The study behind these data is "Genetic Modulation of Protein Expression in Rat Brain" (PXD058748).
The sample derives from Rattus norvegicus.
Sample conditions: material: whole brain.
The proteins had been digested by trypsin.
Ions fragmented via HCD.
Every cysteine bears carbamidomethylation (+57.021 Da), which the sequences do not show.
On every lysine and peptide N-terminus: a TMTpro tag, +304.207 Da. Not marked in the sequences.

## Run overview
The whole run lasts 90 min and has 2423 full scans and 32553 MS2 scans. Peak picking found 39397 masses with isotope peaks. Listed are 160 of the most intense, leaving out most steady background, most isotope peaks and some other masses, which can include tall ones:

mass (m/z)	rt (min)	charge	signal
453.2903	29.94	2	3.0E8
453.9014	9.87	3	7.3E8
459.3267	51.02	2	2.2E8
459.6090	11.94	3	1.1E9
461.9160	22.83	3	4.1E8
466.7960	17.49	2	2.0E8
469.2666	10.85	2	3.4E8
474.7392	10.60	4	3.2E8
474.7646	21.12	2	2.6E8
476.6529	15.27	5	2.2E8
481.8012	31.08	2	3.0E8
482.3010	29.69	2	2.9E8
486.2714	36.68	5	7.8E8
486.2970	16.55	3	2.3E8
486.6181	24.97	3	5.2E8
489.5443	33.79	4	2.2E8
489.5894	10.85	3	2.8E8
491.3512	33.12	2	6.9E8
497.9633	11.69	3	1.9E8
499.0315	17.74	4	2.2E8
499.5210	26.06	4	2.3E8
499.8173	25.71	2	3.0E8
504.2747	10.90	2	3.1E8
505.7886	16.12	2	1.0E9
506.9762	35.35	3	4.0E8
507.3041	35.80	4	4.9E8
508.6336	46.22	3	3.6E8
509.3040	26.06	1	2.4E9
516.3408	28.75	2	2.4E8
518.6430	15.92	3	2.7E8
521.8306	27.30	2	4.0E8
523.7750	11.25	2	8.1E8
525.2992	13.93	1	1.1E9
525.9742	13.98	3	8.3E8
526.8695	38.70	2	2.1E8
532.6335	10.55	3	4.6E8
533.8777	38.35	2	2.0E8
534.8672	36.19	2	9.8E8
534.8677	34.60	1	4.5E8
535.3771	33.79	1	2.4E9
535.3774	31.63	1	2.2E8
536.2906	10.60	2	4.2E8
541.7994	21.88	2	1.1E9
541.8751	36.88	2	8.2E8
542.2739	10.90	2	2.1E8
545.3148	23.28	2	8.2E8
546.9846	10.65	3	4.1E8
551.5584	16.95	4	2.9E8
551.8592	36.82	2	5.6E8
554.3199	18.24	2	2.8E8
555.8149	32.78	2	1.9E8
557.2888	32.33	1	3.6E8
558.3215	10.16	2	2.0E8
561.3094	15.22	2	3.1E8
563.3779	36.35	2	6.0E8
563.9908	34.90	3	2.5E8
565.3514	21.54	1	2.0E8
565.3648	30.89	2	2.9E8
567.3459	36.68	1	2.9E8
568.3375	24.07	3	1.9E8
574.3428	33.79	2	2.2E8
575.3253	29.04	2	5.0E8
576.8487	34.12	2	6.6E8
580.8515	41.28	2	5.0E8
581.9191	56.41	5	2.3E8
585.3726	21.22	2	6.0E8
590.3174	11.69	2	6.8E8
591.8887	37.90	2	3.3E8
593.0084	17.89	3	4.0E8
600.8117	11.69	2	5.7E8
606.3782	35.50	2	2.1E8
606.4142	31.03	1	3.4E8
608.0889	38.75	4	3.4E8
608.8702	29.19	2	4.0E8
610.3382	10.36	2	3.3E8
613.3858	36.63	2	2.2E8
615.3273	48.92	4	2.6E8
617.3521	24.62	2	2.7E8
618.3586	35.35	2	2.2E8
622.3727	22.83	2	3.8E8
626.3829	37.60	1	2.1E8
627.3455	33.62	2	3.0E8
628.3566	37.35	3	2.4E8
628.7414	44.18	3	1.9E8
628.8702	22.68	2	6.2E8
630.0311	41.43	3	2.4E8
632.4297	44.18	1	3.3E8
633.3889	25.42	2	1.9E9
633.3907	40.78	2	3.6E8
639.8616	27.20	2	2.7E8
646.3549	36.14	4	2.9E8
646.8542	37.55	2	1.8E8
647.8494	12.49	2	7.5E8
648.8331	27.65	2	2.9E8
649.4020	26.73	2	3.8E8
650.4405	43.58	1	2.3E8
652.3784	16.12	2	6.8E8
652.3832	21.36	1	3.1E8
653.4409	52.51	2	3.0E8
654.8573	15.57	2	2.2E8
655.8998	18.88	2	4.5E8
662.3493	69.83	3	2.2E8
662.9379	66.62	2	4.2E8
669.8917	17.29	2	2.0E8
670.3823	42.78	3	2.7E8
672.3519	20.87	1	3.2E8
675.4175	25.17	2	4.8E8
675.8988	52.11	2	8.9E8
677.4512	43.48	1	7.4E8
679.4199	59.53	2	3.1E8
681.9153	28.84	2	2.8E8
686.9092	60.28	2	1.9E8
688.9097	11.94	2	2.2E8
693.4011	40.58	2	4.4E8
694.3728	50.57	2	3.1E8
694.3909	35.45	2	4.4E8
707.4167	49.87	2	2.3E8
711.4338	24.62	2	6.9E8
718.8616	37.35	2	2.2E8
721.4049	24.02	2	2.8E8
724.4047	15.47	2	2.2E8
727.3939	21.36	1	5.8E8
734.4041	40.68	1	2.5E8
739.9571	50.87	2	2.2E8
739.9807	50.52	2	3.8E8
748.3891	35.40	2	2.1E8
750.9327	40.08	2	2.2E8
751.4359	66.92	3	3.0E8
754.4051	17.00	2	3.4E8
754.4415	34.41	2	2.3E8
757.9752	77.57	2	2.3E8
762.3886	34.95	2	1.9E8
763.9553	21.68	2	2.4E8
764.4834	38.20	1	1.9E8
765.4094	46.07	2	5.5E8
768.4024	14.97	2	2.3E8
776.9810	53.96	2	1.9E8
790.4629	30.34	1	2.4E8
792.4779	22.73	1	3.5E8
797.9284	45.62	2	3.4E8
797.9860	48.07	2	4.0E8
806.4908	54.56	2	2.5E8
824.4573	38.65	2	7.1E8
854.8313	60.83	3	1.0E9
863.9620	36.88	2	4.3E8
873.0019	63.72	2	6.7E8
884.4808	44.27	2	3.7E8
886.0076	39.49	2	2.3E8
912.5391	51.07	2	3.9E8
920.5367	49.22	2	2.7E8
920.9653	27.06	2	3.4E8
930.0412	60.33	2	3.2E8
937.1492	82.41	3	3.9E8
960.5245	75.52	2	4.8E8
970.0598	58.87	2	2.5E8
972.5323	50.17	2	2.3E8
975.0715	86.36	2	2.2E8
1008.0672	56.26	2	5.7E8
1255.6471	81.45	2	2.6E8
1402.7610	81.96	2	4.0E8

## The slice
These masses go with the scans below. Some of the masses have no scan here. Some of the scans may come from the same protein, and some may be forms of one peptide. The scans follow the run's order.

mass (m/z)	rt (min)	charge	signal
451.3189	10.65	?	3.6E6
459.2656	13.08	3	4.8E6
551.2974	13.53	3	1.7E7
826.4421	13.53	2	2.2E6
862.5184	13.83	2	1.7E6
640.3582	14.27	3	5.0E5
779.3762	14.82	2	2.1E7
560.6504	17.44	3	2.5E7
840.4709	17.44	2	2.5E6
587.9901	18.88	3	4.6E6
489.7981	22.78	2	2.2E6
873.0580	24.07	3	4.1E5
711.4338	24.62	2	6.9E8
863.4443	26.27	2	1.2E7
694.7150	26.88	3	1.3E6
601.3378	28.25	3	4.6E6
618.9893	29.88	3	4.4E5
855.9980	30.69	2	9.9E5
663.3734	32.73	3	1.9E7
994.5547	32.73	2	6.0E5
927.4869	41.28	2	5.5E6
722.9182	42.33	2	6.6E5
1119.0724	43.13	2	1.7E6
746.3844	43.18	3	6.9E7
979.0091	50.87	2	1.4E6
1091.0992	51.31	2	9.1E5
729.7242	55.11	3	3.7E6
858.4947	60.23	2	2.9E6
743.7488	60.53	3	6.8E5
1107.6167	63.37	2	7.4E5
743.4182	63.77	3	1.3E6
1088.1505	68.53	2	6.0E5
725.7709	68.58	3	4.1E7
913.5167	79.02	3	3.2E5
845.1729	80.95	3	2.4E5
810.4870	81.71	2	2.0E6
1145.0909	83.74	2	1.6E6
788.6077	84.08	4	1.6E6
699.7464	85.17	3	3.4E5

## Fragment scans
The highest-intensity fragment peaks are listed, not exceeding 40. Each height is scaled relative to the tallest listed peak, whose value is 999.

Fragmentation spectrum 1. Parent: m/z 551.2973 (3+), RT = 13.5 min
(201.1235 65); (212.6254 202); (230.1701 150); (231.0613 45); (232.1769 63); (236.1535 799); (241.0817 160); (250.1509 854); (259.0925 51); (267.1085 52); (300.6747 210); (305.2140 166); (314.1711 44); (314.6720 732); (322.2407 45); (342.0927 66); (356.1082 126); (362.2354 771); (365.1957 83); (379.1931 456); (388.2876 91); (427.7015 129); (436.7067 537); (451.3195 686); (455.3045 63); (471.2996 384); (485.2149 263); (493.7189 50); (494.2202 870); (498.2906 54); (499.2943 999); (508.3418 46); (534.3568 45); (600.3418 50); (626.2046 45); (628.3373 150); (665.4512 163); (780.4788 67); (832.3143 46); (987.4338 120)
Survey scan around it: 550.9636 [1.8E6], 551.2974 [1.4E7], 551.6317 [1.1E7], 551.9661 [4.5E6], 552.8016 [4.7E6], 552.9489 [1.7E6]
Ion assignments: y1 +K 451.3195 | y3 +IT 665.4512 | y4 +D 780.4788 | b1 +G 362.2354 | b2 +H 499.2943 | b2^2 250.1509 | b3 +E 628.3373 | b3^2 314.6720 | b4^2 +E 379.1931 | b5^2 +D 436.7067 | b6 +D 987.4338 | b6^2 494.2202 | y2-H2O 534.3568 | b5-H2O^2 427.7015 | b6-H2O^2 485.2149 | a2 471.2996 | a3 600.3418 | int DD 231.0613 | int EE-H2O 241.0817 | int EE 259.0925 | int HE 267.1085 | intact tag 305.2140
Proposed peptide: GHEEDDITK - 99%
Source protein: Wolframin ER transmembrane glycoprotein (Wfs1, E9PT53)

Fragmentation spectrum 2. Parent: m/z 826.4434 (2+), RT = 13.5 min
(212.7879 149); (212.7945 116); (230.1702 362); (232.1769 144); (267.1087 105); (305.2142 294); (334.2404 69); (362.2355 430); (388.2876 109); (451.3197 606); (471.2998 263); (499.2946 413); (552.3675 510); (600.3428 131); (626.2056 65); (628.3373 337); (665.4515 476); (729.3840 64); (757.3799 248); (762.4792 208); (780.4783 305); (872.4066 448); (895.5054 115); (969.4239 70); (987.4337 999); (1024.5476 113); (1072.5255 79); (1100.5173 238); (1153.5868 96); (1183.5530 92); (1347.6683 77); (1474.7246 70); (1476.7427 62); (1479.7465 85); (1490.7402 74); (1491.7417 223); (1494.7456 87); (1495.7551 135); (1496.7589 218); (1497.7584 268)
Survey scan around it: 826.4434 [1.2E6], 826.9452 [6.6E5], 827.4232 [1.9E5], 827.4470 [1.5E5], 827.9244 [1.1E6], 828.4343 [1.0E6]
Same neutral mass as scan 1, at another charge and at about the same time. Shared peaks include scan 1's b1, b2, b3, b6, y1, y3 and y4.
Ion assignments: y1 +K 451.3197 | y2 +T 552.3675 | y3 +I 665.4515 | y4 +D 780.4783 | y5 +D 895.5054 | y6 +E 1024.5476 | y7 +E 1153.5868 | b1 +G 362.2355 | b2 +H 499.2946 | b3 +E 628.3373 | b4 +E 757.3799 | b5 +D 872.4066 | b6 +D 987.4337 | b7 +I 1100.5173 | b6-H2O 969.4239 | b8-H2O 1183.5530 | a1 334.2404 | a2 471.2998 | a3 600.3428 | a4 729.3840 | a7 1072.5255 | int HE 267.1087 | intact tag 305.2142
Proposed peptide: GHEEDDITK - 99%
Source protein: Wolframin ER transmembrane glycoprotein (Wfs1, E9PT53)

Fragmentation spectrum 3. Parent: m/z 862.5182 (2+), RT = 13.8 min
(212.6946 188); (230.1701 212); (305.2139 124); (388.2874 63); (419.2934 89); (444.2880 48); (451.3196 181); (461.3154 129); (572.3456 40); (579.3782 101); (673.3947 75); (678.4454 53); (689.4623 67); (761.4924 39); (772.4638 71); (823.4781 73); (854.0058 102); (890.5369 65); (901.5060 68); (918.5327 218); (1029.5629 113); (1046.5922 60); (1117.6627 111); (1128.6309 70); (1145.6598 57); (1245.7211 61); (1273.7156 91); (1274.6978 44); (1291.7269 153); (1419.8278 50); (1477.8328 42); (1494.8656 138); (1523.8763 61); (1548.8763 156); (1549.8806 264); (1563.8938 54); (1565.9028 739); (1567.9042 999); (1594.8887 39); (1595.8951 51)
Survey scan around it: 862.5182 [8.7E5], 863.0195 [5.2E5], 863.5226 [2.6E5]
Ion assignments: y1 +K 451.3196 | y2 +Q 579.3782 | y3 +V 678.4454 | b1 +R 461.3154 | b5 918.5327 | b6 +Q 1046.5922 | b7 +V 1145.6598 | b8 +Q 1273.7156 | y7-H2O 1117.6627 | y8-H2O 1245.7211 | b2-NH3 572.3456 | b3-NH3 673.3947 | b4-NH3 772.4638 | b5-NH3 901.5060 | b6-NH3 1029.5629 | b7-NH3 1128.6309 | a5 890.5369 | parent-NH3^2 854.0058 | intact tag 305.2139
Proposed peptide: RQTVEQVQK - 99%
Source protein: PHD finger protein 24 (Phf24, A0A8I6GMB9)

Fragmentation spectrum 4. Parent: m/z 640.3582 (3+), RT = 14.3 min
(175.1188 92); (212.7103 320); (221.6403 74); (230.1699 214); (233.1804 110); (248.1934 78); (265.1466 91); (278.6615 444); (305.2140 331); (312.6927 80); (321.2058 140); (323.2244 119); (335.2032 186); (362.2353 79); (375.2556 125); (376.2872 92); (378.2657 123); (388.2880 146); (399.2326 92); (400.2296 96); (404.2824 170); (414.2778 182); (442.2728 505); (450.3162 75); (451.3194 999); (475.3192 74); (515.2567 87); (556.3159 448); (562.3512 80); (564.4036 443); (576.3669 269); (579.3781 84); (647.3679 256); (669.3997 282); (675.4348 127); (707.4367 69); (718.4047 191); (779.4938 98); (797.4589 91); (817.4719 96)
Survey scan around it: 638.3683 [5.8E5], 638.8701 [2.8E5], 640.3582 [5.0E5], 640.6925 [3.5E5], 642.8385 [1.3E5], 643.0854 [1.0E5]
Ion assignments: y1 +K 451.3194 | y2 +L 564.4036 | y4 +SQ 779.4938 | b1 +H 442.2728 | b1^2 221.6403 | b2 +N 556.3159 | b2^2 278.6615 | b3 +L 669.3997 | b3^2 335.2032 | b4 +Q 797.4589 | b4^2 399.2326 | y3-NH3 675.4348 | a1 414.2778 | intact tag 305.2140
Proposed peptide: HNLQNNDSQLK - 99%
Source protein: Structural maintenance of chromosomes protein (Smc2, D4A5Q2)
Likely interfering peptide: VQDAVQQHQQK (3+), giving y2 579.3781 | b3 647.3679 | y3 707.4367 | b4 718.4047 | b5 817.4719

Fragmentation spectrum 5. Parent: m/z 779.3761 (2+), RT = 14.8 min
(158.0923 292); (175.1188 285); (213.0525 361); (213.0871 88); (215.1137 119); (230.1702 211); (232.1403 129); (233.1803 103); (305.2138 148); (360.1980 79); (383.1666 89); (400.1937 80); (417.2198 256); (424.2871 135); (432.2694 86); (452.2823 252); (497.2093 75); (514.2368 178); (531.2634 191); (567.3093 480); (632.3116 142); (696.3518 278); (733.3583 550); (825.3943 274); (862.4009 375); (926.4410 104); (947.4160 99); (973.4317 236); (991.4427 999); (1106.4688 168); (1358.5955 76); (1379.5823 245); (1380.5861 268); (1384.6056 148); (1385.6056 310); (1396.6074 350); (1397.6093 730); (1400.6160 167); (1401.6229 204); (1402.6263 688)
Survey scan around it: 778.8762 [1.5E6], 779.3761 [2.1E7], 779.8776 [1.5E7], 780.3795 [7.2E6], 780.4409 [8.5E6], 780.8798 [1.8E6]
Ion assignments: y1 +R 175.1188 | y2 +G 232.1403 | y3 +Q 360.1980 | y4 +G 417.2198 | y5 +N 531.2634 | y6 +T 632.3116 | y7 +T 733.3583 | y8 +E 862.4009 | y9 +E 991.4427 | y10 +D 1106.4688 | b1 +F 452.2823 | b2 +D 567.3093 | b3 +E 696.3518 | b4 +E 825.3943 | b5 +T 926.4410 | y1-NH3 158.0923 | y2-NH3 215.1137 | y4-NH3 400.1937 | y5-NH3 514.2368 | y9-H2O 973.4317 | a1 424.2871 | intact tag 305.2138
Proposed peptide: FDEETTNGQGR - 99%
Source protein: Tropomodulin-2 (Tmod2, P70566)

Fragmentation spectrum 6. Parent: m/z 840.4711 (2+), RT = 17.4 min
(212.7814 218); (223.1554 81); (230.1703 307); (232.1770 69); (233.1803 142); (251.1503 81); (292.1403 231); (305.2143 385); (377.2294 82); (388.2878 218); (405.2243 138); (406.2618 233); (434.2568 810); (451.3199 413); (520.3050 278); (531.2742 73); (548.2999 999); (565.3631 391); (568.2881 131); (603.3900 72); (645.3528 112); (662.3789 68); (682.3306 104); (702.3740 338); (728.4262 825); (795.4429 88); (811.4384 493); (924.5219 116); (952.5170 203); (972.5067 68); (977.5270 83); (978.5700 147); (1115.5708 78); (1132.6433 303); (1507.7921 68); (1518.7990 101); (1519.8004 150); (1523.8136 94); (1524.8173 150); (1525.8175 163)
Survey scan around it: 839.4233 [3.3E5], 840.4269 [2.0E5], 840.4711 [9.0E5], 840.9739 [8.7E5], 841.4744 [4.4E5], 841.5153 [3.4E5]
Ion assignments: y1 +K 451.3199 | y2 +N 565.3631 | y3 +Y 728.4262 | y5 +HI 978.5700 | y7 +PG 1132.6433 | b1 +E 434.2568 | b2 +N 548.2999 | b3 +P 645.3528 | b4 +G 702.3740 | b6 +HI 952.5170 | b7 +Y 1115.5708 | b2-NH3 531.2742 | a1 406.2618 | a2 520.3050 | a6 924.5219 | int HI-CO 223.1554 | int HI 251.1503 | int PGH 292.1403 | int PGHI 405.2243 | int PGHIY 568.2881 | int PGHIYN 682.3306 | intact tag 305.2143
Proposed peptide: ENPGHIYNK - 99%
Source protein: TMEM9 domain family, member B (Tmem9b, D3ZW49)

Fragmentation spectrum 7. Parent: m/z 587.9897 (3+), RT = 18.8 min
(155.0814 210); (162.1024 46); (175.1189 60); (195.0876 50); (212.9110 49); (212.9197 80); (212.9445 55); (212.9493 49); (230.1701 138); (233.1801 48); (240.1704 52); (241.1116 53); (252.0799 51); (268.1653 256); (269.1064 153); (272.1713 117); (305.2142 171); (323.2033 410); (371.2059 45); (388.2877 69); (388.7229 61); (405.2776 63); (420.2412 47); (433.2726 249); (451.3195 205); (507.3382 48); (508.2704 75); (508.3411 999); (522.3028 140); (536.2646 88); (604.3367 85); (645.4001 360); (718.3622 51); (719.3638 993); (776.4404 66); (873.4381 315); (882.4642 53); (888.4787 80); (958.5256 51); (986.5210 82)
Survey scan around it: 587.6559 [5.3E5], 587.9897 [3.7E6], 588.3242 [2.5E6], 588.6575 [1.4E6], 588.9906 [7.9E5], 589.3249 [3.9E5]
Ion assignments: y1 +K 451.3195 | y2 +G 508.3411 | y3 +H 645.4001 | y3^2 323.2033 | y4 +M 776.4404 | y4^2 388.7229 | y7^2 +PGL 522.3028 | b1 +Q 433.2726 | b4 +GGG 604.3367 | b5 +D 719.3638 | b7 +PG 873.4381 | b8 +L 986.5210 | a1 405.2776 | a8 958.5256 | int PG 155.0814 | int HG 195.0876 | int MH-CO 241.1116 | int PGL 268.1653 | int MH 269.1064 | int PGLMH 536.2646 | intact tag 305.2142
Proposed peptide: QGGGDPGLMHGK - 99%
Source protein: Retinol dehydrogenase 14 (Rdh14, A6HAN7)

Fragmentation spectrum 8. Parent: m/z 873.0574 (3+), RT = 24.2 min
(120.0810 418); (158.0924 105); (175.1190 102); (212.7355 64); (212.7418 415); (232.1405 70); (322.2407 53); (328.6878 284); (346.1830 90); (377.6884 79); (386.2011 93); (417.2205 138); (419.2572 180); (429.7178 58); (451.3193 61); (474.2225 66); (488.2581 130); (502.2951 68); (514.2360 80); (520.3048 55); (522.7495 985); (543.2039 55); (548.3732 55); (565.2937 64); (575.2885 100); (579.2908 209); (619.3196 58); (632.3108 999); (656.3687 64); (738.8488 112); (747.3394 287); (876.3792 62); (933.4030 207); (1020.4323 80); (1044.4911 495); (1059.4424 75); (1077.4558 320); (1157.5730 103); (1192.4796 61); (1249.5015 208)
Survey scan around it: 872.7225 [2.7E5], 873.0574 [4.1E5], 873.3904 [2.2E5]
Ion assignments: y1 +R 175.1190 | y2 +G 232.1405 | y3 +N 346.1830 | y4 +A 417.2205 | y5 +A 488.2581 | y6 +S 575.2885 | y7 +G 632.3108 | y8 +D 747.3394 | y9 +E 876.3792 | y10 +G 933.4030 | y11 +S 1020.4323 | y12 +G 1077.4558 | y13 +D 1192.4796 | y14 +G 1249.5015 | b1 +N 419.2572 | y1-NH3 158.0924 | y12-H2O 1059.4424 | b2-CH4SO 502.2951 | b4-CH4SO 656.3687 | b8-CH4SO 1044.4911 | b9-CH4SO 1157.5730 | int PGDSAD 543.2039 | imm F 120.0810
Proposed peptide: NM[Oxidation]PGDSADLFGDGSGEDGSAANGR - 90%
Source protein: Caytaxin (Atcay, Q1M168)

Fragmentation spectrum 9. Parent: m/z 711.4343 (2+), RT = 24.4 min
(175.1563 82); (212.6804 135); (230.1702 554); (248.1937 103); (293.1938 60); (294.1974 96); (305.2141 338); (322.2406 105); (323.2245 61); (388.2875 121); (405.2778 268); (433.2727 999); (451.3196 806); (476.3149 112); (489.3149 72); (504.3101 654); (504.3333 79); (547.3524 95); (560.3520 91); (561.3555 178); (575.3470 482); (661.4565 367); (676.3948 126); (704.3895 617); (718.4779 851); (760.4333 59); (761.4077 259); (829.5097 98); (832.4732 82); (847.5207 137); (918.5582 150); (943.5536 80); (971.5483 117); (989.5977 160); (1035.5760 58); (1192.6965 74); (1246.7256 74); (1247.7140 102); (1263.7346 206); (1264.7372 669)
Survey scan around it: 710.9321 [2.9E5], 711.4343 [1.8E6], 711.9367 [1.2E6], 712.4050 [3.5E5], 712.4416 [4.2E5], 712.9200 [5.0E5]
Ion assignments: y1 +K 451.3196 | y3 +PL 661.4565 | y4 +G 718.4779 | y5 +E 847.5207 | y6 +A 918.5582 | y7 +A 989.5977 | b1 +Q 433.2727 | b2 +A 504.3101 | b3 +A 575.3470 | b4 +E 704.3895 | b5 +G 761.4077 | b7 +PL 971.5483 | y5-H2O 829.5097 | a1 405.2778 | a2 476.3149 | a3 547.3524 | a4 676.3948 | a7 943.5536 | intact tag 305.2141
Proposed peptide: QAAEGPLK - 99%
Source protein: Glyceraldehyde-3-phosphate dehydrogenase (Gapdh, P04797)

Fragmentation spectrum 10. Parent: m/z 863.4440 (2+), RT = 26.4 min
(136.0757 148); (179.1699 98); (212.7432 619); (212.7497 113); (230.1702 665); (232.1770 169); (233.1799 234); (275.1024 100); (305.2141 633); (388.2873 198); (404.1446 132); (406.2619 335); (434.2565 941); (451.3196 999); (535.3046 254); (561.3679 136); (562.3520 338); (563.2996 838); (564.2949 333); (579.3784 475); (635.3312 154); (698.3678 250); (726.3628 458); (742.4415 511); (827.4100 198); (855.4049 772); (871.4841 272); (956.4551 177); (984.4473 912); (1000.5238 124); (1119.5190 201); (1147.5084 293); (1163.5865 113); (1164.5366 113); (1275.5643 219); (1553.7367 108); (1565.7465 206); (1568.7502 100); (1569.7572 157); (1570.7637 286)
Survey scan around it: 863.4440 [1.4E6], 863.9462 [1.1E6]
Ion assignments: y1 +K 451.3196 | y2 +Q 579.3784 | y3 +Y 742.4415 | y4 +E 871.4841 | y5 +E 1000.5238 | y6 +Y 1163.5865 | b1 +E 434.2565 | b2 +E 563.2996 | b3 +Y 726.3628 | b4 +E 855.4049 | b5 +E 984.4473 | b6 +Y 1147.5084 | b7 +Q 1275.5643 | y2-H2O 561.3679 | y2-NH3 562.3520 | a1 406.2619 | a2 535.3046 | a3 698.3678 | a4 827.4100 | a5 956.4551 | a6 1119.5190 | imm Y 136.0757 | intact tag 305.2141
Proposed peptide: EEYEEYQK - 99%
Source protein: Complexin 4 (Cplx4, D3ZM85)

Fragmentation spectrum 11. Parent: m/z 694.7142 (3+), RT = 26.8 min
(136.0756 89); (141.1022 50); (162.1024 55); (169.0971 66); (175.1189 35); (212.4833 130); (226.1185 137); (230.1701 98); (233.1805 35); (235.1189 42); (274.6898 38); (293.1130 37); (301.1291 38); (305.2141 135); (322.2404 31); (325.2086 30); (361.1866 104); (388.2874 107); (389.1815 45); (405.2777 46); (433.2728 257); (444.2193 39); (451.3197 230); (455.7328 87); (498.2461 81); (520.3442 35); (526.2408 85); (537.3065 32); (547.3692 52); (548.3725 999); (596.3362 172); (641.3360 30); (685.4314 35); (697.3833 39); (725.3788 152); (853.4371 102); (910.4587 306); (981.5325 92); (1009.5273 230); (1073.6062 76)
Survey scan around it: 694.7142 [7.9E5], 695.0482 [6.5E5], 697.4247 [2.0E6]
Ion assignments: y1 +K 451.3197 | y2 +P 548.3725 | y2^2 274.6898 | y3 +H 685.4314 | y7 1073.6062 | y7^2 537.3065 | b1 +Q 433.2728 | b2 +Y 596.3362 | b3 +E 725.3788 | b4 +Q 853.4371 | b5 +G 910.4587 | b6 +V 1009.5273 | a1 405.2777 | a3 697.3833 | a6 981.5325 | int PA-CO 141.1022 | int PA 169.0971 | int PAG 226.1185 | int HP 235.1189 | int YE 293.1130 | int YH 301.1291 | int PAGY 389.1815 | int PAGYH 526.2408 | imm Y 136.0756 | intact tag 305.2141
Proposed peptide: QYEQGVPAGYHPK - 99%
Source protein: Isoform 2 of RanBP-type and C3HC4-type zinc finger-containing protein 1 (Rbck1, Q62921-2)

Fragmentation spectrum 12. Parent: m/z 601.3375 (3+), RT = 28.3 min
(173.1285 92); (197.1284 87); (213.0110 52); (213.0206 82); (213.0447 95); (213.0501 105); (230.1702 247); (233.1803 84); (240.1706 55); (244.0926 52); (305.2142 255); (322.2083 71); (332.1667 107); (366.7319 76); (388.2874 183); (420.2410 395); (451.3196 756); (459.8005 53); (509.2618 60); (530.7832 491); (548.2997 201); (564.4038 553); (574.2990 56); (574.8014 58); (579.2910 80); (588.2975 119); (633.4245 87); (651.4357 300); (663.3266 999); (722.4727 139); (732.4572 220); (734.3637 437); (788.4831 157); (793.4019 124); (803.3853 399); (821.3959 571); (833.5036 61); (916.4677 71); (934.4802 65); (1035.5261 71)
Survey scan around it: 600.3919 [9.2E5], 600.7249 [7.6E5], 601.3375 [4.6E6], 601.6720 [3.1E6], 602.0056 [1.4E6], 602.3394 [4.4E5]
Ion assignments: y1 +K 451.3196 | y2 +L 564.4038 | y3 +S 651.4357 | y4 +A 722.4727 | b1 +D 420.2410 | b2 +Q 548.2997 | y3-H2O 633.4245 | b5-NH3 803.3853 | b6-NH3 916.4677 | intact tag 305.2142
Proposed peptide: DQNASIM[Oxidation]ASLK - 99%
Source protein: Microtubule-associated protein 6 (Map6, Q63560)

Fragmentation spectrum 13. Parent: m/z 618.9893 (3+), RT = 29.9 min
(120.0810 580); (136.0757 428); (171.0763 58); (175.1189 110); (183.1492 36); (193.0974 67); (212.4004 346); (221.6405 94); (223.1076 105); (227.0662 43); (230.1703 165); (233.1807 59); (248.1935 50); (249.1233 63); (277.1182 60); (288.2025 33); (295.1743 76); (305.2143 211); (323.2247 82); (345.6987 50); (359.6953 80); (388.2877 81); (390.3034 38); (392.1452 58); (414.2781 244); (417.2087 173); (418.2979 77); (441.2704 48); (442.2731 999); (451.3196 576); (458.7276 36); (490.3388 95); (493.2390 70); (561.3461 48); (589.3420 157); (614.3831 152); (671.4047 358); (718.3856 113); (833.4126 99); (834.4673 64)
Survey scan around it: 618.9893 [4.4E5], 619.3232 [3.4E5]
Ion assignments: y1 +K 451.3196 | y2 +Y 614.3831 | y3 +G 671.4047 | y4 +Y 834.4673 | b1 +H 442.2731 | b1^2 221.6405 | b2 +F 589.3420 | b2^2 295.1743 | b3 +E 718.3856 | b3^2 359.6953 | b4 +D 833.4126 | b4^2 417.2087 | b5-H2O^2 458.7276 | a1 414.2781 | a2 561.3461 | int FE-CO 249.1233 | int FE 277.1182 | int FED 392.1452 | imm F 120.0810 | imm Y 136.0757 | intact tag 305.2143
Proposed peptide: HFEDTSYGYK - 99%
Source protein: Sestrin 1 (Sesn1, A0A8I6AEX8)

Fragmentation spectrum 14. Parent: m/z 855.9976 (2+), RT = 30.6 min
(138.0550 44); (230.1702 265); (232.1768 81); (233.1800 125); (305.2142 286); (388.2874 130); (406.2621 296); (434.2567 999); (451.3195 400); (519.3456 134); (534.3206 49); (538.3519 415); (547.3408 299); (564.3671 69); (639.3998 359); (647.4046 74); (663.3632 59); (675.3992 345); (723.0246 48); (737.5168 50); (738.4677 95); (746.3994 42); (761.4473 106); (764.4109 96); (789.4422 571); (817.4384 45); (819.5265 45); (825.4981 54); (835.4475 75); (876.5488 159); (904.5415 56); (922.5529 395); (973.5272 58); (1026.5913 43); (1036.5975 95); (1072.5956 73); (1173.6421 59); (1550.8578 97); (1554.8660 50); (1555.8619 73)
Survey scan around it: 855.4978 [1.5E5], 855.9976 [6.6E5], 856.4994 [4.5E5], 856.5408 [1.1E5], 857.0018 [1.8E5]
Ion assignments: y1 +K 451.3195 | y2 +S 538.3519 | y6 876.5488 | b1 +T 406.2621 | b3 +AG 534.3206 | b4 +E 663.3632 | b5 +T 764.4109 | b6 +A 835.4475 | b10 1173.6421 | b5-H2O 746.3994 | b6-H2O 817.4384 | intact tag 305.2142
Proposed peptide: TAGETAPGALSK - 95%
Source protein: RCG22223 (Bivm, A6INS5)

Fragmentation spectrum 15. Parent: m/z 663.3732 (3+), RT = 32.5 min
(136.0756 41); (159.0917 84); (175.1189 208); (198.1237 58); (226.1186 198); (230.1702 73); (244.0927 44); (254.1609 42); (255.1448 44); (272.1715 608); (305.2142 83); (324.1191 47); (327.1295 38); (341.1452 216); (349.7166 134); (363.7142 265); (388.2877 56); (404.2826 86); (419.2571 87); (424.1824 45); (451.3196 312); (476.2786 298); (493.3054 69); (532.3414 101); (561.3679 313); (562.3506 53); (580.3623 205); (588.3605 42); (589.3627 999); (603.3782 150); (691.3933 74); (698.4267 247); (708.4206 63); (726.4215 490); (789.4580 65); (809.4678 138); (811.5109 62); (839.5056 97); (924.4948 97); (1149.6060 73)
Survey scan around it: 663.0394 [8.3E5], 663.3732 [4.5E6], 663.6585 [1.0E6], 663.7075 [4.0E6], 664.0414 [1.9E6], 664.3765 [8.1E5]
Ion assignments: y1 +K 451.3196 | y2 +E 580.3623 | y3 +Q 708.4206 | y4 +T 809.4678 | y5 +D 924.4948 | y7 +PQ 1149.6060 | b1 +N 419.2571 | b2 +G 476.2786 | b3 +L 589.3627 | b4 +H 726.4215 | b4^2 363.7142 | b5 +L 839.5056 | y2-H2O 562.3506 | y3-NH3 691.3933 | a3 561.3679 | a4 698.4267 | a5 811.5109 | int PQ-CO 198.1237 | int PQ 226.1186 | int QD 244.0927 | int PQD 341.1452 | intact tag 305.2142
Proposed peptide: NGLHLPQDTQEK - 99%
Source protein: Thimet oligopeptidase (Thop1, P24155)

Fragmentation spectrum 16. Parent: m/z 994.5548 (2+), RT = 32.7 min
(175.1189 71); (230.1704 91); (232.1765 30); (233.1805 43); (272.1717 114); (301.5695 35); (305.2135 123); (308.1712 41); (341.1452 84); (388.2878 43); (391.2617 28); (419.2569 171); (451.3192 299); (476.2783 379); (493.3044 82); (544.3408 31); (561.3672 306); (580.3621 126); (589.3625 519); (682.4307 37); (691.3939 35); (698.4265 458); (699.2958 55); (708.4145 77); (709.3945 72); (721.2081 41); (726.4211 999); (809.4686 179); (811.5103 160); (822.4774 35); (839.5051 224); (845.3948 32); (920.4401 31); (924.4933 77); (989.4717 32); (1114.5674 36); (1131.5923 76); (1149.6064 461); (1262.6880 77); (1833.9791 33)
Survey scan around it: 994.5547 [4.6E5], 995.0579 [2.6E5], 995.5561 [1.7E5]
Same neutral mass as scan 15, at another charge and at about the same time. Recurring here: that scan's b4, b5, y1, y2, y3, y4, y5 and y7.
Ion assignments: y1 +K 451.3192 | y2 +E 580.3621 | y3 +Q 708.4145 | y4 +T 809.4686 | y5 +D 924.4933 | y7 +PQ 1149.6064 | y8 +L 1262.6880 | b1 +N 419.2569 | b2 +G 476.2783 | b3 +L 589.3625 | b4 +H 726.4211 | b5 +L 839.5051 | y3-NH3 691.3939 | y7-H2O 1131.5923 | b4-NH3 709.3945 | b5-NH3 822.4774 | a1 391.2617 | a3 561.3672 | a4 698.4265 | a5 811.5103 | int GLH 308.1712 | int PQD 341.1452 | int PQDTQE 699.2958 | intact tag 305.2135
Proposed peptide: NGLHLPQDTQEK - 99%
Source protein: Thimet oligopeptidase (Thop1, P24155)

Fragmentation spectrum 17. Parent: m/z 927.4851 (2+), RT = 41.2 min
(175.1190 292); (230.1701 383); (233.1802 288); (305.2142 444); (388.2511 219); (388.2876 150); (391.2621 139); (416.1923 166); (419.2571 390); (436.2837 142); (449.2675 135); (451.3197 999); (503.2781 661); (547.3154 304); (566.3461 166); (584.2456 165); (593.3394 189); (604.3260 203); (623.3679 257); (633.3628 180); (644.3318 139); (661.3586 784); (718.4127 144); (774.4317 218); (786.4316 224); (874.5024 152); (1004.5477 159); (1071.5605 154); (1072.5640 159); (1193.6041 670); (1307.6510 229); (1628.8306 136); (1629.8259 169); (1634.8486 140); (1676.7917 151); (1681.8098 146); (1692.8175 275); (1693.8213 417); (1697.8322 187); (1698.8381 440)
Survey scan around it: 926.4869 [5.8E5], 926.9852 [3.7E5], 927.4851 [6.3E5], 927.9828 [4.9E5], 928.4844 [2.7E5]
Ion assignments: y1 +R 175.1190 | y5 593.3394 | y11 1193.6041 | y12 +N 1307.6510 | b1 +N 419.2571 | b2 +Q 547.3154 | b3 +N 661.3586 | b3-NH3 644.3318 | a1 391.2621 | a3 633.3628 | int NPGF 416.1923 | intact tag 305.2142
Proposed peptide: NQNPGFNNAAFISR - 90%
Source protein: GDP-Man:Man(3)GlcNAc(2)-PP-Dol alpha-1,2-mannosyltransferase (Alg11, A6IW88)

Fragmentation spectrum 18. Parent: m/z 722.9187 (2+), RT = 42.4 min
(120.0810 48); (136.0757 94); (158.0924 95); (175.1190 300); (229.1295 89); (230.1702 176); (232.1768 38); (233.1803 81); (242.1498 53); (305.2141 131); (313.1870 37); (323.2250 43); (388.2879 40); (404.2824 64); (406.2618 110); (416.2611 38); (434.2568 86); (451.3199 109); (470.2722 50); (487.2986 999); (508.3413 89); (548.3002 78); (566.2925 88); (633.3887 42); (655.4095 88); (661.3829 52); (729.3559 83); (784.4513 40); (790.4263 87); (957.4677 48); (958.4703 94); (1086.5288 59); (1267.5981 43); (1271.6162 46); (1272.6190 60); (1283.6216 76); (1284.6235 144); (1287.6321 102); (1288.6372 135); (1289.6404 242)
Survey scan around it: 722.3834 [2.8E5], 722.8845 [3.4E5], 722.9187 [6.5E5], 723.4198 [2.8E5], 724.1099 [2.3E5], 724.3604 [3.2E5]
Ion assignments: y1 +K 451.3199 | y2 +G 508.3413 | y3 +F 655.4095 | y4 +E 784.4513 | b1 +E 434.2568 | b2 +N 548.3002 | b3 +L 661.3829 | b4 +E 790.4263 | a1 406.2618 | a3 633.3887 | imm F 120.0810 | intact tag 305.2141
Proposed peptide: ENLEFGK - 99%
Source protein: receptor protein-tyrosine kinase (Flt3, A0A0G2JW59)

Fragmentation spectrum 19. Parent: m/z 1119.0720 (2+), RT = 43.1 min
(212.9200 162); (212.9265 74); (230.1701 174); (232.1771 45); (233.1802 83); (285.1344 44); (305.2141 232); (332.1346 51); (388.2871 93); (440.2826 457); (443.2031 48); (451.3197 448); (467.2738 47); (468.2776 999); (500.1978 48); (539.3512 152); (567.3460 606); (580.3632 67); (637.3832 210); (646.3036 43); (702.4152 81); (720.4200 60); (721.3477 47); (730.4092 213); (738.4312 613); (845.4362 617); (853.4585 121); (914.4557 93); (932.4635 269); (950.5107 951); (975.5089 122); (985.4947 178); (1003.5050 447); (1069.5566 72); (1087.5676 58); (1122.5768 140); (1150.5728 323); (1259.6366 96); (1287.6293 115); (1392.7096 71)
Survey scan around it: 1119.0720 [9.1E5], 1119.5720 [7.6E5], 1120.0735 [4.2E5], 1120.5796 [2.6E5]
Ion assignments: y1 +K 451.3197 | y2 +E 580.3632 | y3 +G 637.3832 | y4 +T 738.4312 | y5 +D 853.4585 | y6 +P 950.5107 | y7 +H 1087.5676 | y10 +SAF 1392.7096 | b1 +Y 468.2776 | b2 +V 567.3460 | b3 +Y 730.4092 | b4 +D 845.4362 | b5 +S 932.4635 | b6 +A 1003.5050 | b7 +F 1150.5728 | b8 +H 1287.6293 | y4-H2O 720.4200 | y7-H2O 1069.5566 | b5-H2O 914.4557 | b6-H2O 985.4947 | a1 440.2826 | a2 539.3512 | a3 702.4152 | a6 975.5089 | a7 1122.5768 | a8 1259.6366 | int FH 285.1344 | int SAFH 443.2031 | int PDTGE 500.1978 | intact tag 305.2141
Proposed peptide: YVYDSAFHPDTGEK - 99%
Source protein: Sideroflexin-3 (Sfxn3, Q9JHY2)

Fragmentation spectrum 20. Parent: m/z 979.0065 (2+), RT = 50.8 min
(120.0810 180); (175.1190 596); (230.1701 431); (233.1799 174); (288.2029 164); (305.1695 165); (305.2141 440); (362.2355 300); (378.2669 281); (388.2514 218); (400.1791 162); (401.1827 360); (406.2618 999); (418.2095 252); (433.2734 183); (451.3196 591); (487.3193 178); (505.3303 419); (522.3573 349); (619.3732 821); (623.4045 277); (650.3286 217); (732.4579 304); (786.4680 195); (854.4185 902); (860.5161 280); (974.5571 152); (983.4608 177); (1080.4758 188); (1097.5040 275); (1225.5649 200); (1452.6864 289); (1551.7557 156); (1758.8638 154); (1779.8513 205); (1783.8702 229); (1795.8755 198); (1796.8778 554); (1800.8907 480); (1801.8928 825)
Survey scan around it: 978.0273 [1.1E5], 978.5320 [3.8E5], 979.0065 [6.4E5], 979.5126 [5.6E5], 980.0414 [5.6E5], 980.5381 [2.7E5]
Ion assignments: y1 +R 175.1190 | y2 +I 288.2029 | y5 +TCT 650.3286 | y7 +GF 854.4185 | y8 +E 983.4608 | y9 +N 1097.5040 | y10 +Q 1225.5649 | y12 +NL 1452.6864 | y13 +V 1551.7557 | b1 +T 406.2618 | b2 +V 505.3303 | b3 +N 619.3732 | b4 +L 732.4579 | b5 +Q 860.5161 | b6 +N 974.5571 | y9-NH3 1080.4758 | b2-H2O 487.3193 | a1 378.2669 | imm F 120.0810 | intact tag 305.2141
Proposed peptide: TVNLQNEGFTCTIR - 99%
Source protein: Teneurin transmembrane protein 4 (Tenm4, A0ABK0LJN5)

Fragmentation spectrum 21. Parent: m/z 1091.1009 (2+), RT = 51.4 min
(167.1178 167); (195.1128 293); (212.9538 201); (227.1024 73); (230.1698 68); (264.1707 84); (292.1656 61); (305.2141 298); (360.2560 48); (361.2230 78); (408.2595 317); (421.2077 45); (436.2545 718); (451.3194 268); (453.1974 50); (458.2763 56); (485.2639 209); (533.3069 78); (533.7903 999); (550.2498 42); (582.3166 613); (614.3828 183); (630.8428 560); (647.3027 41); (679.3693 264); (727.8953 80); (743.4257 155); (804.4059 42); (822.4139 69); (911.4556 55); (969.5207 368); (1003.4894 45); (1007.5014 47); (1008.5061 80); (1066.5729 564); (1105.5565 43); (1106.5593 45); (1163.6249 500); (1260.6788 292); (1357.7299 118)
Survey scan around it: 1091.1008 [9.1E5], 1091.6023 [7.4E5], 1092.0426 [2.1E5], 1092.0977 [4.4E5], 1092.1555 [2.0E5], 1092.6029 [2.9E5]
Ion assignments: y1 +K 451.3194 | y2 +Y 614.3828 | y3 +E 743.4257 | y5 +PE 969.5207 | y6 +P 1066.5729 | y7 +P 1163.6249 | y7^2 582.3166 | y8 +P 1260.6788 | y8^2 630.8428 | y9 +P 1357.7299 | y9^2 679.3693 | y10^2 +P 727.8953 | b1 +M 436.2545 | b2 +P 533.3069 | a1 408.2595 | int PP-CO 167.1178 | int PP 195.1128 | int PE 227.1024 | int PPP 292.1656 | int PPPE 421.2077 | int PPEE 453.1974 | int PPPEE 550.2498 | int PPPPEE 647.3027 | intact tag 305.2141
Proposed peptide: MPPPPPPPPPEEYK - 99%
Source protein: IQ motif and Sec7 domain ArfGEF 2 (Iqsec2, A0A8I6GKX8)

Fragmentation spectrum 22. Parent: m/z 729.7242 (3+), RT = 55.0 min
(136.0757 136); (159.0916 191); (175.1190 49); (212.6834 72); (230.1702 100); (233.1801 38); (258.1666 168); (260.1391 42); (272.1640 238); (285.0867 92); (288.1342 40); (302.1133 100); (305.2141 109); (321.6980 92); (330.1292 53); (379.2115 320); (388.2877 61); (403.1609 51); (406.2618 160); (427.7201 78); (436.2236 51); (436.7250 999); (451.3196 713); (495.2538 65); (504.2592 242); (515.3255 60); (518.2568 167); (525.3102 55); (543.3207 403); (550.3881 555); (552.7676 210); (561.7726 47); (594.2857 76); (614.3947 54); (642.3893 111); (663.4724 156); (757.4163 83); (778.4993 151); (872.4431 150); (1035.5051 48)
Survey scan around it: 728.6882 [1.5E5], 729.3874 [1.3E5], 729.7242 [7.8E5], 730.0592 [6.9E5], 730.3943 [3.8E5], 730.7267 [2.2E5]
Ion assignments: y1 +K 451.3196 | y2 +V 550.3881 | y3 +I 663.4724 | y4 +D 778.4993 | b1 +T 406.2618 | b2 +H 543.3207 | b2^2 272.1640 | b3 +V 642.3893 | b3^2 321.6980 | b4 +D 757.4163 | b4^2 379.2115 | b5 +D 872.4431 | b5^2 436.7250 | b6 +Y 1035.5051 | b6^2 518.2568 | b7^2 +S 561.7726 | b2-H2O 525.3102 | b5-H2O^2 427.7201 | b7-H2O^2 552.7676 | a2 515.3255 | a3 614.3947 | int TW-CO 260.1391 | int TW 288.1342 | int WD 302.1133 | int VDD 330.1292 | int TWD 403.1609 | imm Y 136.0757 | imm W 159.0916 | intact tag 305.2141
Proposed peptide: THVDDYSTWDIVK - 99%
Source protein: Palmitoyltransferase ZDHHC17 (Zdhhc17, E9PTT0)

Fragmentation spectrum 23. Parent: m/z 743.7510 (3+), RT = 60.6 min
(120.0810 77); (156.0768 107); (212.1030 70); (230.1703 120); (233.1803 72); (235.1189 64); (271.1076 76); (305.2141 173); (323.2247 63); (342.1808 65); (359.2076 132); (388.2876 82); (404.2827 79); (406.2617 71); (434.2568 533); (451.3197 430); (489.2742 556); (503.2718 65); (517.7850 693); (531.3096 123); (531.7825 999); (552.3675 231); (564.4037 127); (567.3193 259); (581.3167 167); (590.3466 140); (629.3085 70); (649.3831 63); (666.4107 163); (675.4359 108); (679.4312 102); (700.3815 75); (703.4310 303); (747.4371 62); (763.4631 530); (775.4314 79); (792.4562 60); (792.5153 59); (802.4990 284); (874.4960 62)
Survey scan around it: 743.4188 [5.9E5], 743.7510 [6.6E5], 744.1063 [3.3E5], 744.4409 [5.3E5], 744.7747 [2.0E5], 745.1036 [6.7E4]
Ion assignments: y1 +K 451.3197 | y2 +T 552.3675 | y3 +N 666.4107 | y4 +P 763.4631 | b1 +E 434.2568 | b2 +P 531.3096 | b4 +PF 775.4314 | y3-NH3 649.3831 | y5-NH3 874.4960 | a1 406.2617 | a4 747.4371 | int PPF 342.1808 | imm F 120.0810 | intact tag 305.2141
Proposed peptide: EPPFM[Oxidation]FGVLQPNTK - 90%
Source protein: Adipocyte plasma membrane-associated protein (Apmap, Q7TP48)
Likely interfering peptide: VEGIVHPTTAEIDLK (3+), giving y2 564.4037 | b3 590.3466 | y3 679.4312 | b4 703.4310 | y4 792.5153 | b5 802.4990

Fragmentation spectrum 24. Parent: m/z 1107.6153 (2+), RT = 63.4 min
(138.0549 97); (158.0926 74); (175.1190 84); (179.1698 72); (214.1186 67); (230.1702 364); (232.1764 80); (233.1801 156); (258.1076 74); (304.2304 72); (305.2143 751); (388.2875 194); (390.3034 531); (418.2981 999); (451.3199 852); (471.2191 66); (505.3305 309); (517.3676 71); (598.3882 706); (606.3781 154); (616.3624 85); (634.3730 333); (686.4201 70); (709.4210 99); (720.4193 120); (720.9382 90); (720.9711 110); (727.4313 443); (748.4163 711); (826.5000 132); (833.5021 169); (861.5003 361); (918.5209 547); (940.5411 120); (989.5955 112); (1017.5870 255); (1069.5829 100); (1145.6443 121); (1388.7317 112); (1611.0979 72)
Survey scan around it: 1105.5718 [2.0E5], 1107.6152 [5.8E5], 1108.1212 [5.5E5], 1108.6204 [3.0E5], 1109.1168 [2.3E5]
Ion assignments: y1 +K 451.3199 | y2 +F 598.3882 | y3 +E 727.4313 | y4 +V 826.5000 | y5 +N 940.5411 | y6 +E 1069.5829 | b1 +L 418.2981 | b2 +S 505.3305 | b3 +E 634.3730 | b4 +N 748.4163 | b5 +L 861.5003 | b6 +G 918.5209 | b7 +V 1017.5870 | b8 +Q 1145.6443 | b10 +EN 1388.7317 | y3-H2O 709.4210 | b3-H2O 616.3624 | a1 390.3034 | a3 606.3781 | a4 720.4193 | a5 833.5021 | a7 989.5955 | int NV 214.1186 | int QE 258.1076 | int VQEN 471.2191 | intact tag 305.2143
Proposed peptide: LSENLGVQENVEFK - 99%
Source protein: GDP-Man:Man(3)GlcNAc(2)-PP-Dol alpha-1,2-mannosyltransferase (Alg11, A6IW88)

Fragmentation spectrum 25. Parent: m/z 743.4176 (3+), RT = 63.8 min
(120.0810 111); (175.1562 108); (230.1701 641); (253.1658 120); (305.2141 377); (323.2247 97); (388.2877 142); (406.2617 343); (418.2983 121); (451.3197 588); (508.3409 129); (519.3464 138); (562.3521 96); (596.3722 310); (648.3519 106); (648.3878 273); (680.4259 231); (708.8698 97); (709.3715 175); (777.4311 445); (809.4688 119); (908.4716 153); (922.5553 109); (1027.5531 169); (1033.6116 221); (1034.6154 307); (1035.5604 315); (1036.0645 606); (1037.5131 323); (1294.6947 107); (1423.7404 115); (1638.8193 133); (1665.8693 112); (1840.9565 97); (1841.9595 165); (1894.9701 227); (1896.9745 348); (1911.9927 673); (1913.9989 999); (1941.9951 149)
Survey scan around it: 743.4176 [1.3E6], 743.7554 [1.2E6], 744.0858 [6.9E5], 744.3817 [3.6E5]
Ion assignments: y1 +K 451.3197 | y3 +TQ 680.4259 | y4 +E 809.4688 | y5 +I 922.5553 | y7^2 +LR 596.3722 | b1 +T 406.2617 | b2 +L 519.3464 | b3 +E 648.3878 | b4 +E 777.4311 | b5 +M 908.4716 | b6 +E 1037.5131 | y2-NH3 562.3521 | intact tag 305.2141
Proposed peptide: TLEEMELRIETQK - 99%
Source protein: ERC protein 2 (Erc2, Q8K3M6) (or a close relative)

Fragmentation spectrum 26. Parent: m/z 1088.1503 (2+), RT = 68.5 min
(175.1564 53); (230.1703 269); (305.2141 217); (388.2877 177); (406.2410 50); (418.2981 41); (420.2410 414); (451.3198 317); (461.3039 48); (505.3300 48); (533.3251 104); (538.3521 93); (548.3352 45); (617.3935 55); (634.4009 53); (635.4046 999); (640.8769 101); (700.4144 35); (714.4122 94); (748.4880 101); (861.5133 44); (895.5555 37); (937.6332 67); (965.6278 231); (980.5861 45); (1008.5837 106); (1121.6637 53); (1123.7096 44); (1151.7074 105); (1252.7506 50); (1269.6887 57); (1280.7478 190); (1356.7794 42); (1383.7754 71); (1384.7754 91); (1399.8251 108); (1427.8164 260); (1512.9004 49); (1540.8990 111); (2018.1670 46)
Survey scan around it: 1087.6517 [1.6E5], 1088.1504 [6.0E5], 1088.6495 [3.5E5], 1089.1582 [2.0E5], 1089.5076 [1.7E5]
Ion assignments: y1 +K 451.3198 | y2 +S 538.3521 | y3 +P 635.4046 | y4 +I 748.4880 | y5 +F 895.5555 | b1 +D 420.2410 | b2 +I 533.3251 | b3 +K 965.6278 | b4 +W 1151.7074 | b5 +E 1280.7478 | b5^2 640.8769 | b6 +F 1427.8164 | b6^2 714.4122 | b7 +I 1540.8990 | y3-H2O 617.3935 | a2 505.3300 | a3 937.6332 | a4 1123.7096 | a5 1252.7506 | a6 1399.8251 | a7 1512.9004 | int IKWE 861.5133 | intact tag 305.2141
Proposed peptide: DIKWEFIPSK - 99%
Source protein: V-type proton ATPase catalytic subunit A (Atp6v1a, A0A1W2Q641)

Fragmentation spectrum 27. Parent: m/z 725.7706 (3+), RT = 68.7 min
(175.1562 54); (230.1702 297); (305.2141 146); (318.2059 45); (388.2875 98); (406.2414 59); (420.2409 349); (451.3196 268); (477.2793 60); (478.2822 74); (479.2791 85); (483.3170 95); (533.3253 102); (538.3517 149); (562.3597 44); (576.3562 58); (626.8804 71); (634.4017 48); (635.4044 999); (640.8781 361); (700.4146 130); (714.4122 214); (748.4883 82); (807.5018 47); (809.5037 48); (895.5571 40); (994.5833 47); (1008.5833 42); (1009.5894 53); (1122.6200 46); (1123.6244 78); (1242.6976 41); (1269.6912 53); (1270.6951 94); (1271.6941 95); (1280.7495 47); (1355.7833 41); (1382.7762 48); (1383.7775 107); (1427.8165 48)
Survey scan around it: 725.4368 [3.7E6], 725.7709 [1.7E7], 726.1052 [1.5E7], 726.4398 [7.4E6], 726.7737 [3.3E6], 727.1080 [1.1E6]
Same neutral mass as scan 26, in a different charge state and at about the same time. Shared peaks include that scan's b5^2, b6, b6^2, y1, y2, y3, y4 and y5.
Ion assignments: y1 +K 451.3196 | y2 +S 538.3517 | y3 +P 635.4044 | y3^2 318.2059 | y4 +I 748.4883 | y5 +F 895.5571 | b1 +D 420.2409 | b2 +I 533.3253 | b3^2 +K 483.3170 | b4^2 +W 576.3562 | b5 +E 1280.7495 | b5^2 640.8781 | b6 +F 1427.8165 | b6^2 714.4122 | intact tag 305.2141
Proposed peptide: DIKWEFIPSK - 99%
Source protein: V-type proton ATPase catalytic subunit A (Atp6v1a, A0A1W2Q641)

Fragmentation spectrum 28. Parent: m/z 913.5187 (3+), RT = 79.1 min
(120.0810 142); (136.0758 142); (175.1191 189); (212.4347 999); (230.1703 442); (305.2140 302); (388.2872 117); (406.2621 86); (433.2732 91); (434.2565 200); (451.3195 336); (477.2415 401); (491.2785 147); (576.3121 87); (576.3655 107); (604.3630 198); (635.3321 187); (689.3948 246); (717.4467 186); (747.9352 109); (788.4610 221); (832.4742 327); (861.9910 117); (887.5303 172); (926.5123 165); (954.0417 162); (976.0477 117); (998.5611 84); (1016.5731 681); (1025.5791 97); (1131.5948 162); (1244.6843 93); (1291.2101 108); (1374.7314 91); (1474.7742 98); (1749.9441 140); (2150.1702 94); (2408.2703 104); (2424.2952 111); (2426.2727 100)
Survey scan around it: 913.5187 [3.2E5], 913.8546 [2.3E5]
Ion assignments: y1 +R 175.1191 | y5 477.2415 | y6 +V 576.3121 | y7 +L 689.3948 | y8 +V 788.4610 | y9 +V 887.5303 | y10 +E 1016.5731 | y11 +D 1131.5948 | y12 +I 1244.6843 | y14 +TE 1474.7742 | y15^2 +K 954.0417 | b1 +E 434.2565 | b2 +G 491.2785 | b3 +L 604.3630 | b4 +L 717.4467 | b5 +D 832.4742 | b8^2 +KTE 747.9352 | b10^2 +ID 861.9910 | b11^2 +E 926.5123 | b12^2 +V 976.0477 | b13^2 +V 1025.5791 | y10-H2O 998.5611 | a1 406.2621 | a3 576.3655 | intact tag 305.2140
Proposed peptide: EGLLDKTEIDEVVLVGGSTR - 99%
Source protein: Heat shock 70 kDa protein 13 (Hspa13, O35162)

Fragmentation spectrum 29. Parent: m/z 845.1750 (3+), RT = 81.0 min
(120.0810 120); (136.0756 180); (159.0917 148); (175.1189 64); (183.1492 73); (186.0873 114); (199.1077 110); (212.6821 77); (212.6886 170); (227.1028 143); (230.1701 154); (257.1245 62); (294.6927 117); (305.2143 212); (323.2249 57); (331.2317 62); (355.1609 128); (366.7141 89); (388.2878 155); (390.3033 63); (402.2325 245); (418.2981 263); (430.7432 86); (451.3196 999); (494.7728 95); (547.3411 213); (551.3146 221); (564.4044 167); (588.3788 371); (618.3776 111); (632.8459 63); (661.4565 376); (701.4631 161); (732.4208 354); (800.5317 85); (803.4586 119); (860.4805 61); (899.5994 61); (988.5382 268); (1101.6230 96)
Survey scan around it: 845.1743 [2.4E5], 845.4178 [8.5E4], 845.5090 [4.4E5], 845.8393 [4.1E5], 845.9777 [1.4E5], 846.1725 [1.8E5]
Ion assignments: y1 +K 451.3196 | y2 +H 588.3788 | y2^2 294.6927 | y3 +L 701.4631 | y4 +V 800.5317 | y5 +V 899.5994 | b1 +I 418.2981 | b2 +E 547.3411 | b3 +A 618.3776 | b4 +N 732.4208 | b5 +A 803.4586 | b6 +G 860.4805 | b7 +Q 988.5382 | b8 +L 1101.6230 | a1 390.3033 | int AN 186.0873 | int ANA 257.1245 | imm Y 136.0756 | intact tag 305.2143
Proposed peptide: IEANAGQLYLTGVVVLHK - 99%
Source protein: U4/U6 small nuclear ribonucleoprotein Prp3 (Prpf3, A0A8I6GK69)

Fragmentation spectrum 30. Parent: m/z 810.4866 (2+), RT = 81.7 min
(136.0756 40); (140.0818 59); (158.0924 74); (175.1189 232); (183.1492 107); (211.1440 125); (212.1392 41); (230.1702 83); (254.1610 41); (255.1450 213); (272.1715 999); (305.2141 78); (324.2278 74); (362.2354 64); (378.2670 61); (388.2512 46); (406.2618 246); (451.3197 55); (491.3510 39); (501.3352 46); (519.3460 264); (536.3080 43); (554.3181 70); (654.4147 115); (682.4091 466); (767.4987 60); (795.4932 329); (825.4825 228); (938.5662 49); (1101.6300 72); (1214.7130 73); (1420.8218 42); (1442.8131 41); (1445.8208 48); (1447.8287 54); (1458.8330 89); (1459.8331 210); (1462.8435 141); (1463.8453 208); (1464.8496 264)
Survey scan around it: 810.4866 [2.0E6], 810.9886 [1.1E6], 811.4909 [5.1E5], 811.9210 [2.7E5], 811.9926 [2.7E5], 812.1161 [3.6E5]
Ion assignments: y1 +R 175.1189 | y2 +P 272.1715 | y7 825.4825 | y8 +I 938.5662 | y9 +Y 1101.6300 | y10 +L 1214.7130 | b1 +T 406.2618 | b2 +L 519.3460 | b3 +Y 682.4091 | b4 +I 795.4932 | y1-NH3 158.0924 | y2-H2O 254.1610 | y2-NH3 255.1450 | b2-H2O 501.3352 | a1 378.2670 | a2 491.3510 | a3 654.4147 | a4 767.4987 | int IP-CO 183.1492 | int IP 211.1440 | int IPI 324.2278 | int PILTE 554.3181 | imm Y 136.0756 | intact tag 305.2141
Proposed peptide: TLYIPILTEPR - 99%
Source protein: LysM and putative peptidoglycan-binding domain-containing protein 1 (Lysmd1, Q5HZA4)

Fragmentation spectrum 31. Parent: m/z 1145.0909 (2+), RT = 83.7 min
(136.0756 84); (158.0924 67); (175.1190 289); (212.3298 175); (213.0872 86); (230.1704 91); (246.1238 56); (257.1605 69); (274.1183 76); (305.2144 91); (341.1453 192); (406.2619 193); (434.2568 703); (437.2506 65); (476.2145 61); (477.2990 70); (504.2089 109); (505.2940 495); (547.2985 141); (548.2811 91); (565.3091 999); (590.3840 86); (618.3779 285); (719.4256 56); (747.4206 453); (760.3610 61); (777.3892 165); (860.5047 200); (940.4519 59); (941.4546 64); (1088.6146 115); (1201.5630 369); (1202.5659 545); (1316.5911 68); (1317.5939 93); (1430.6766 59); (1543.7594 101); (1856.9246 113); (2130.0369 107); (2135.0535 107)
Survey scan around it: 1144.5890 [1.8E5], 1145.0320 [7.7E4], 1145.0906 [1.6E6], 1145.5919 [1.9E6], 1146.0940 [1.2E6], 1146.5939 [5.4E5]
Ion assignments: y1 +R 175.1190 | y3 +YV 437.2506 | y4 +Q 565.3091 | y6 +PD 777.3892 | y7 +Y 940.4519 | y9 +FN 1201.5630 | y10 +D 1316.5911 | b1 +E 434.2568 | b2 +A 505.2940 | b3 +L 618.3779 | b4 +E 747.4206 | b5 +L 860.5047 | b7 +LD 1088.6146 | y1-NH3 158.0924 | y2-NH3 257.1605 | y4-H2O 547.2985 | y4-NH3 548.2811 | y6-NH3 760.3610 | a1 406.2619 | a2 477.2990 | a3 590.3840 | a4 719.4256 | int PD 213.0872 | int PDQ 341.1453 | int YPDQ 504.2089 | imm Y 136.0756 | intact tag 305.2144 | y7 M+1 941.4546 | y9 M+1 1202.5659 | y10 M+1 1317.5939
Proposed peptide: EALELLDFNYPDQYVR - 99%
Source protein: Phosphatidylinositol 4,5-bisphosphate 3-kinase catalytic subunit beta isoform (Pik3cb, Q9Z1L0)

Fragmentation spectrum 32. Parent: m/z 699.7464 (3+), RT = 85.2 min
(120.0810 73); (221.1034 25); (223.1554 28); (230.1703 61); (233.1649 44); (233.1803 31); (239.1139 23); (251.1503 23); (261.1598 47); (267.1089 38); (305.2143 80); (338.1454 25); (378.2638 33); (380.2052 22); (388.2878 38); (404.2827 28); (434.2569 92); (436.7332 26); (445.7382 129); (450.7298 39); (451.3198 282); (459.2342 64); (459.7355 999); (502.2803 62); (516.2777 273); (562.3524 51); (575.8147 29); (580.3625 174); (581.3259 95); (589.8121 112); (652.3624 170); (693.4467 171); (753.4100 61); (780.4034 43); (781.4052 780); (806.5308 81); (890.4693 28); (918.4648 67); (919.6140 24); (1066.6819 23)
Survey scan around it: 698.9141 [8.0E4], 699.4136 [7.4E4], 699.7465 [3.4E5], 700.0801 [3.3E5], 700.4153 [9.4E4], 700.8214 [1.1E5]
Ion assignments: y1 +K 451.3198 | y2 +E 580.3625 | y3 +L 693.4467 | y4 +L 806.5308 | y5 +L 919.6140 | y6 +F 1066.6819 | b1 +E 434.2569 | b2 +F 581.3259 | b3 +A 652.3624 | b4 +E 781.4052 | b5 +H 918.4648 | b5^2 459.7355 | b6^2 +I 516.2777 | b7^2 +F 589.8121 | y2-H2O 562.3524 | b5-H2O^2 450.7298 | a4 753.4100 | a5 890.4693 | int HI-CO 223.1554 | int IF-CO 233.1649 | int EH-CO 239.1139 | int HI 251.1503 | int IF 261.1598 | int EH 267.1089 | int AEH 338.1454 | imm F 120.0810 | intact tag 305.2143
Proposed peptide: EFAEHIFLLLEK - 99%
Source protein: N-acylneuraminate cytidylyltransferase (Cmas, P69060)

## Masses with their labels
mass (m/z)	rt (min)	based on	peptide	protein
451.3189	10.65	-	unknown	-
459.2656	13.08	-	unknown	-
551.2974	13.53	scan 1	GHEEDDITK	Wfs1
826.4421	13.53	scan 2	GHEEDDITK	Wfs1
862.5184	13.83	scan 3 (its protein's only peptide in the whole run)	RQTVEQVQK	Phf24 (rests on one peptide)
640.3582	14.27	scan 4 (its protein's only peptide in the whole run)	HNLQNNDSQLK	Smc2 (rests on one peptide)
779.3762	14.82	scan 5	FDEETTNGQGR	Tmod2
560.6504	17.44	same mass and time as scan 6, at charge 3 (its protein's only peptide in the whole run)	ENPGHIYNK	Tmem9b (rests on one peptide)
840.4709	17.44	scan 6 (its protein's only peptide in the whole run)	ENPGHIYNK	Tmem9b (rests on one peptide)
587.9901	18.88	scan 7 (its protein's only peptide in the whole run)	QGGGDPGLMHGK	Rdh14 (rests on one peptide)
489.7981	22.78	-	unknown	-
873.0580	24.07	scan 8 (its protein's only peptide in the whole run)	NM[Oxidation]PGDSADLFGDGSGEDGSAANGR	Atcay (rests on one peptide)
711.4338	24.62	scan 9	QAAEGPLK	Gapdh
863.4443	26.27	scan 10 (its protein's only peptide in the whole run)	EEYEEYQK	Cplx4 (rests on one peptide)
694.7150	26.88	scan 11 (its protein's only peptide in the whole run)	QYEQGVPAGYHPK	Rbck1 (rests on one peptide)
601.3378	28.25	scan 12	DQNASIM[Oxidation]ASLK	Map6
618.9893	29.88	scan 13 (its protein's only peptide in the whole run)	HFEDTSYGYK	Sesn1 (rests on one peptide)
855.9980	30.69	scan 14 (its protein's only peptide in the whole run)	TAGETAPGALSK	Bivm (rests on one peptide)
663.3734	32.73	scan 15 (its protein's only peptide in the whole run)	NGLHLPQDTQEK	Thop1 (rests on one peptide)
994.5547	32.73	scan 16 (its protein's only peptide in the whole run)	NGLHLPQDTQEK	Thop1 (rests on one peptide)
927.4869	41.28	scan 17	NQNPGFNNAAFISR	Alg11
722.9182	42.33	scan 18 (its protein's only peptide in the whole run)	ENLEFGK	Flt3 (rests on one peptide)
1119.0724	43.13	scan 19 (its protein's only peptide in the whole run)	YVYDSAFHPDTGEK	Sfxn3 (rests on one peptide)
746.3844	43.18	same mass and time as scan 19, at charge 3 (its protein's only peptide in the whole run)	YVYDSAFHPDTGEK	Sfxn3 (rests on one peptide)
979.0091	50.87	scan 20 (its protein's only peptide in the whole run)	TVNLQNEGFTCTIR	Tenm4 (rests on one peptide)
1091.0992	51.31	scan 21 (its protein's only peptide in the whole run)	MPPPPPPPPPEEYK	Iqsec2 (rests on one peptide)
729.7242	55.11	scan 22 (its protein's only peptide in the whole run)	THVDDYSTWDIVK	Zdhhc17 (rests on one peptide)
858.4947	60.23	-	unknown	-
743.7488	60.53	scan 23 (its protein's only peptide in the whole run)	EPPFM[Oxidation]FGVLQPNTK	Apmap (rests on one peptide)
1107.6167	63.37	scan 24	LSENLGVQENVEFK	Alg11
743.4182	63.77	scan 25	TLEEMELRIETQK	Erc2 (or a close relative)
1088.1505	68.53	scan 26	DIKWEFIPSK	Atp6v1a
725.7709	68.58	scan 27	DIKWEFIPSK	Atp6v1a
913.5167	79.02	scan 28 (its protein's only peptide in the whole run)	EGLLDKTEIDEVVLVGGSTR	Hspa13 (rests on one peptide)
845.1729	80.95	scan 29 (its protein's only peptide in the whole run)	IEANAGQLYLTGVVVLHK	Prpf3 (rests on one peptide)
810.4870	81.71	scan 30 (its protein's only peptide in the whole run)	TLYIPILTEPR	Lysmd1 (rests on one peptide)
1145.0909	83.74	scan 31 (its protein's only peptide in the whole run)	EALELLDFNYPDQYVR	Pik3cb (rests on one peptide)
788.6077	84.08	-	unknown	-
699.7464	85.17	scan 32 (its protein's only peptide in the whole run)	EFAEHIFLLLEK	Cmas (rests on one peptide)

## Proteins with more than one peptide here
- Scans 17 and 24: 2 peptides of GDP-Man:Man(3)GlcNAc(2)-PP-Dol alpha-1,2-mannosyltransferase (Alg11, A6IW88). These scans cover residues 212-225 and 360-373 of its 492 residues.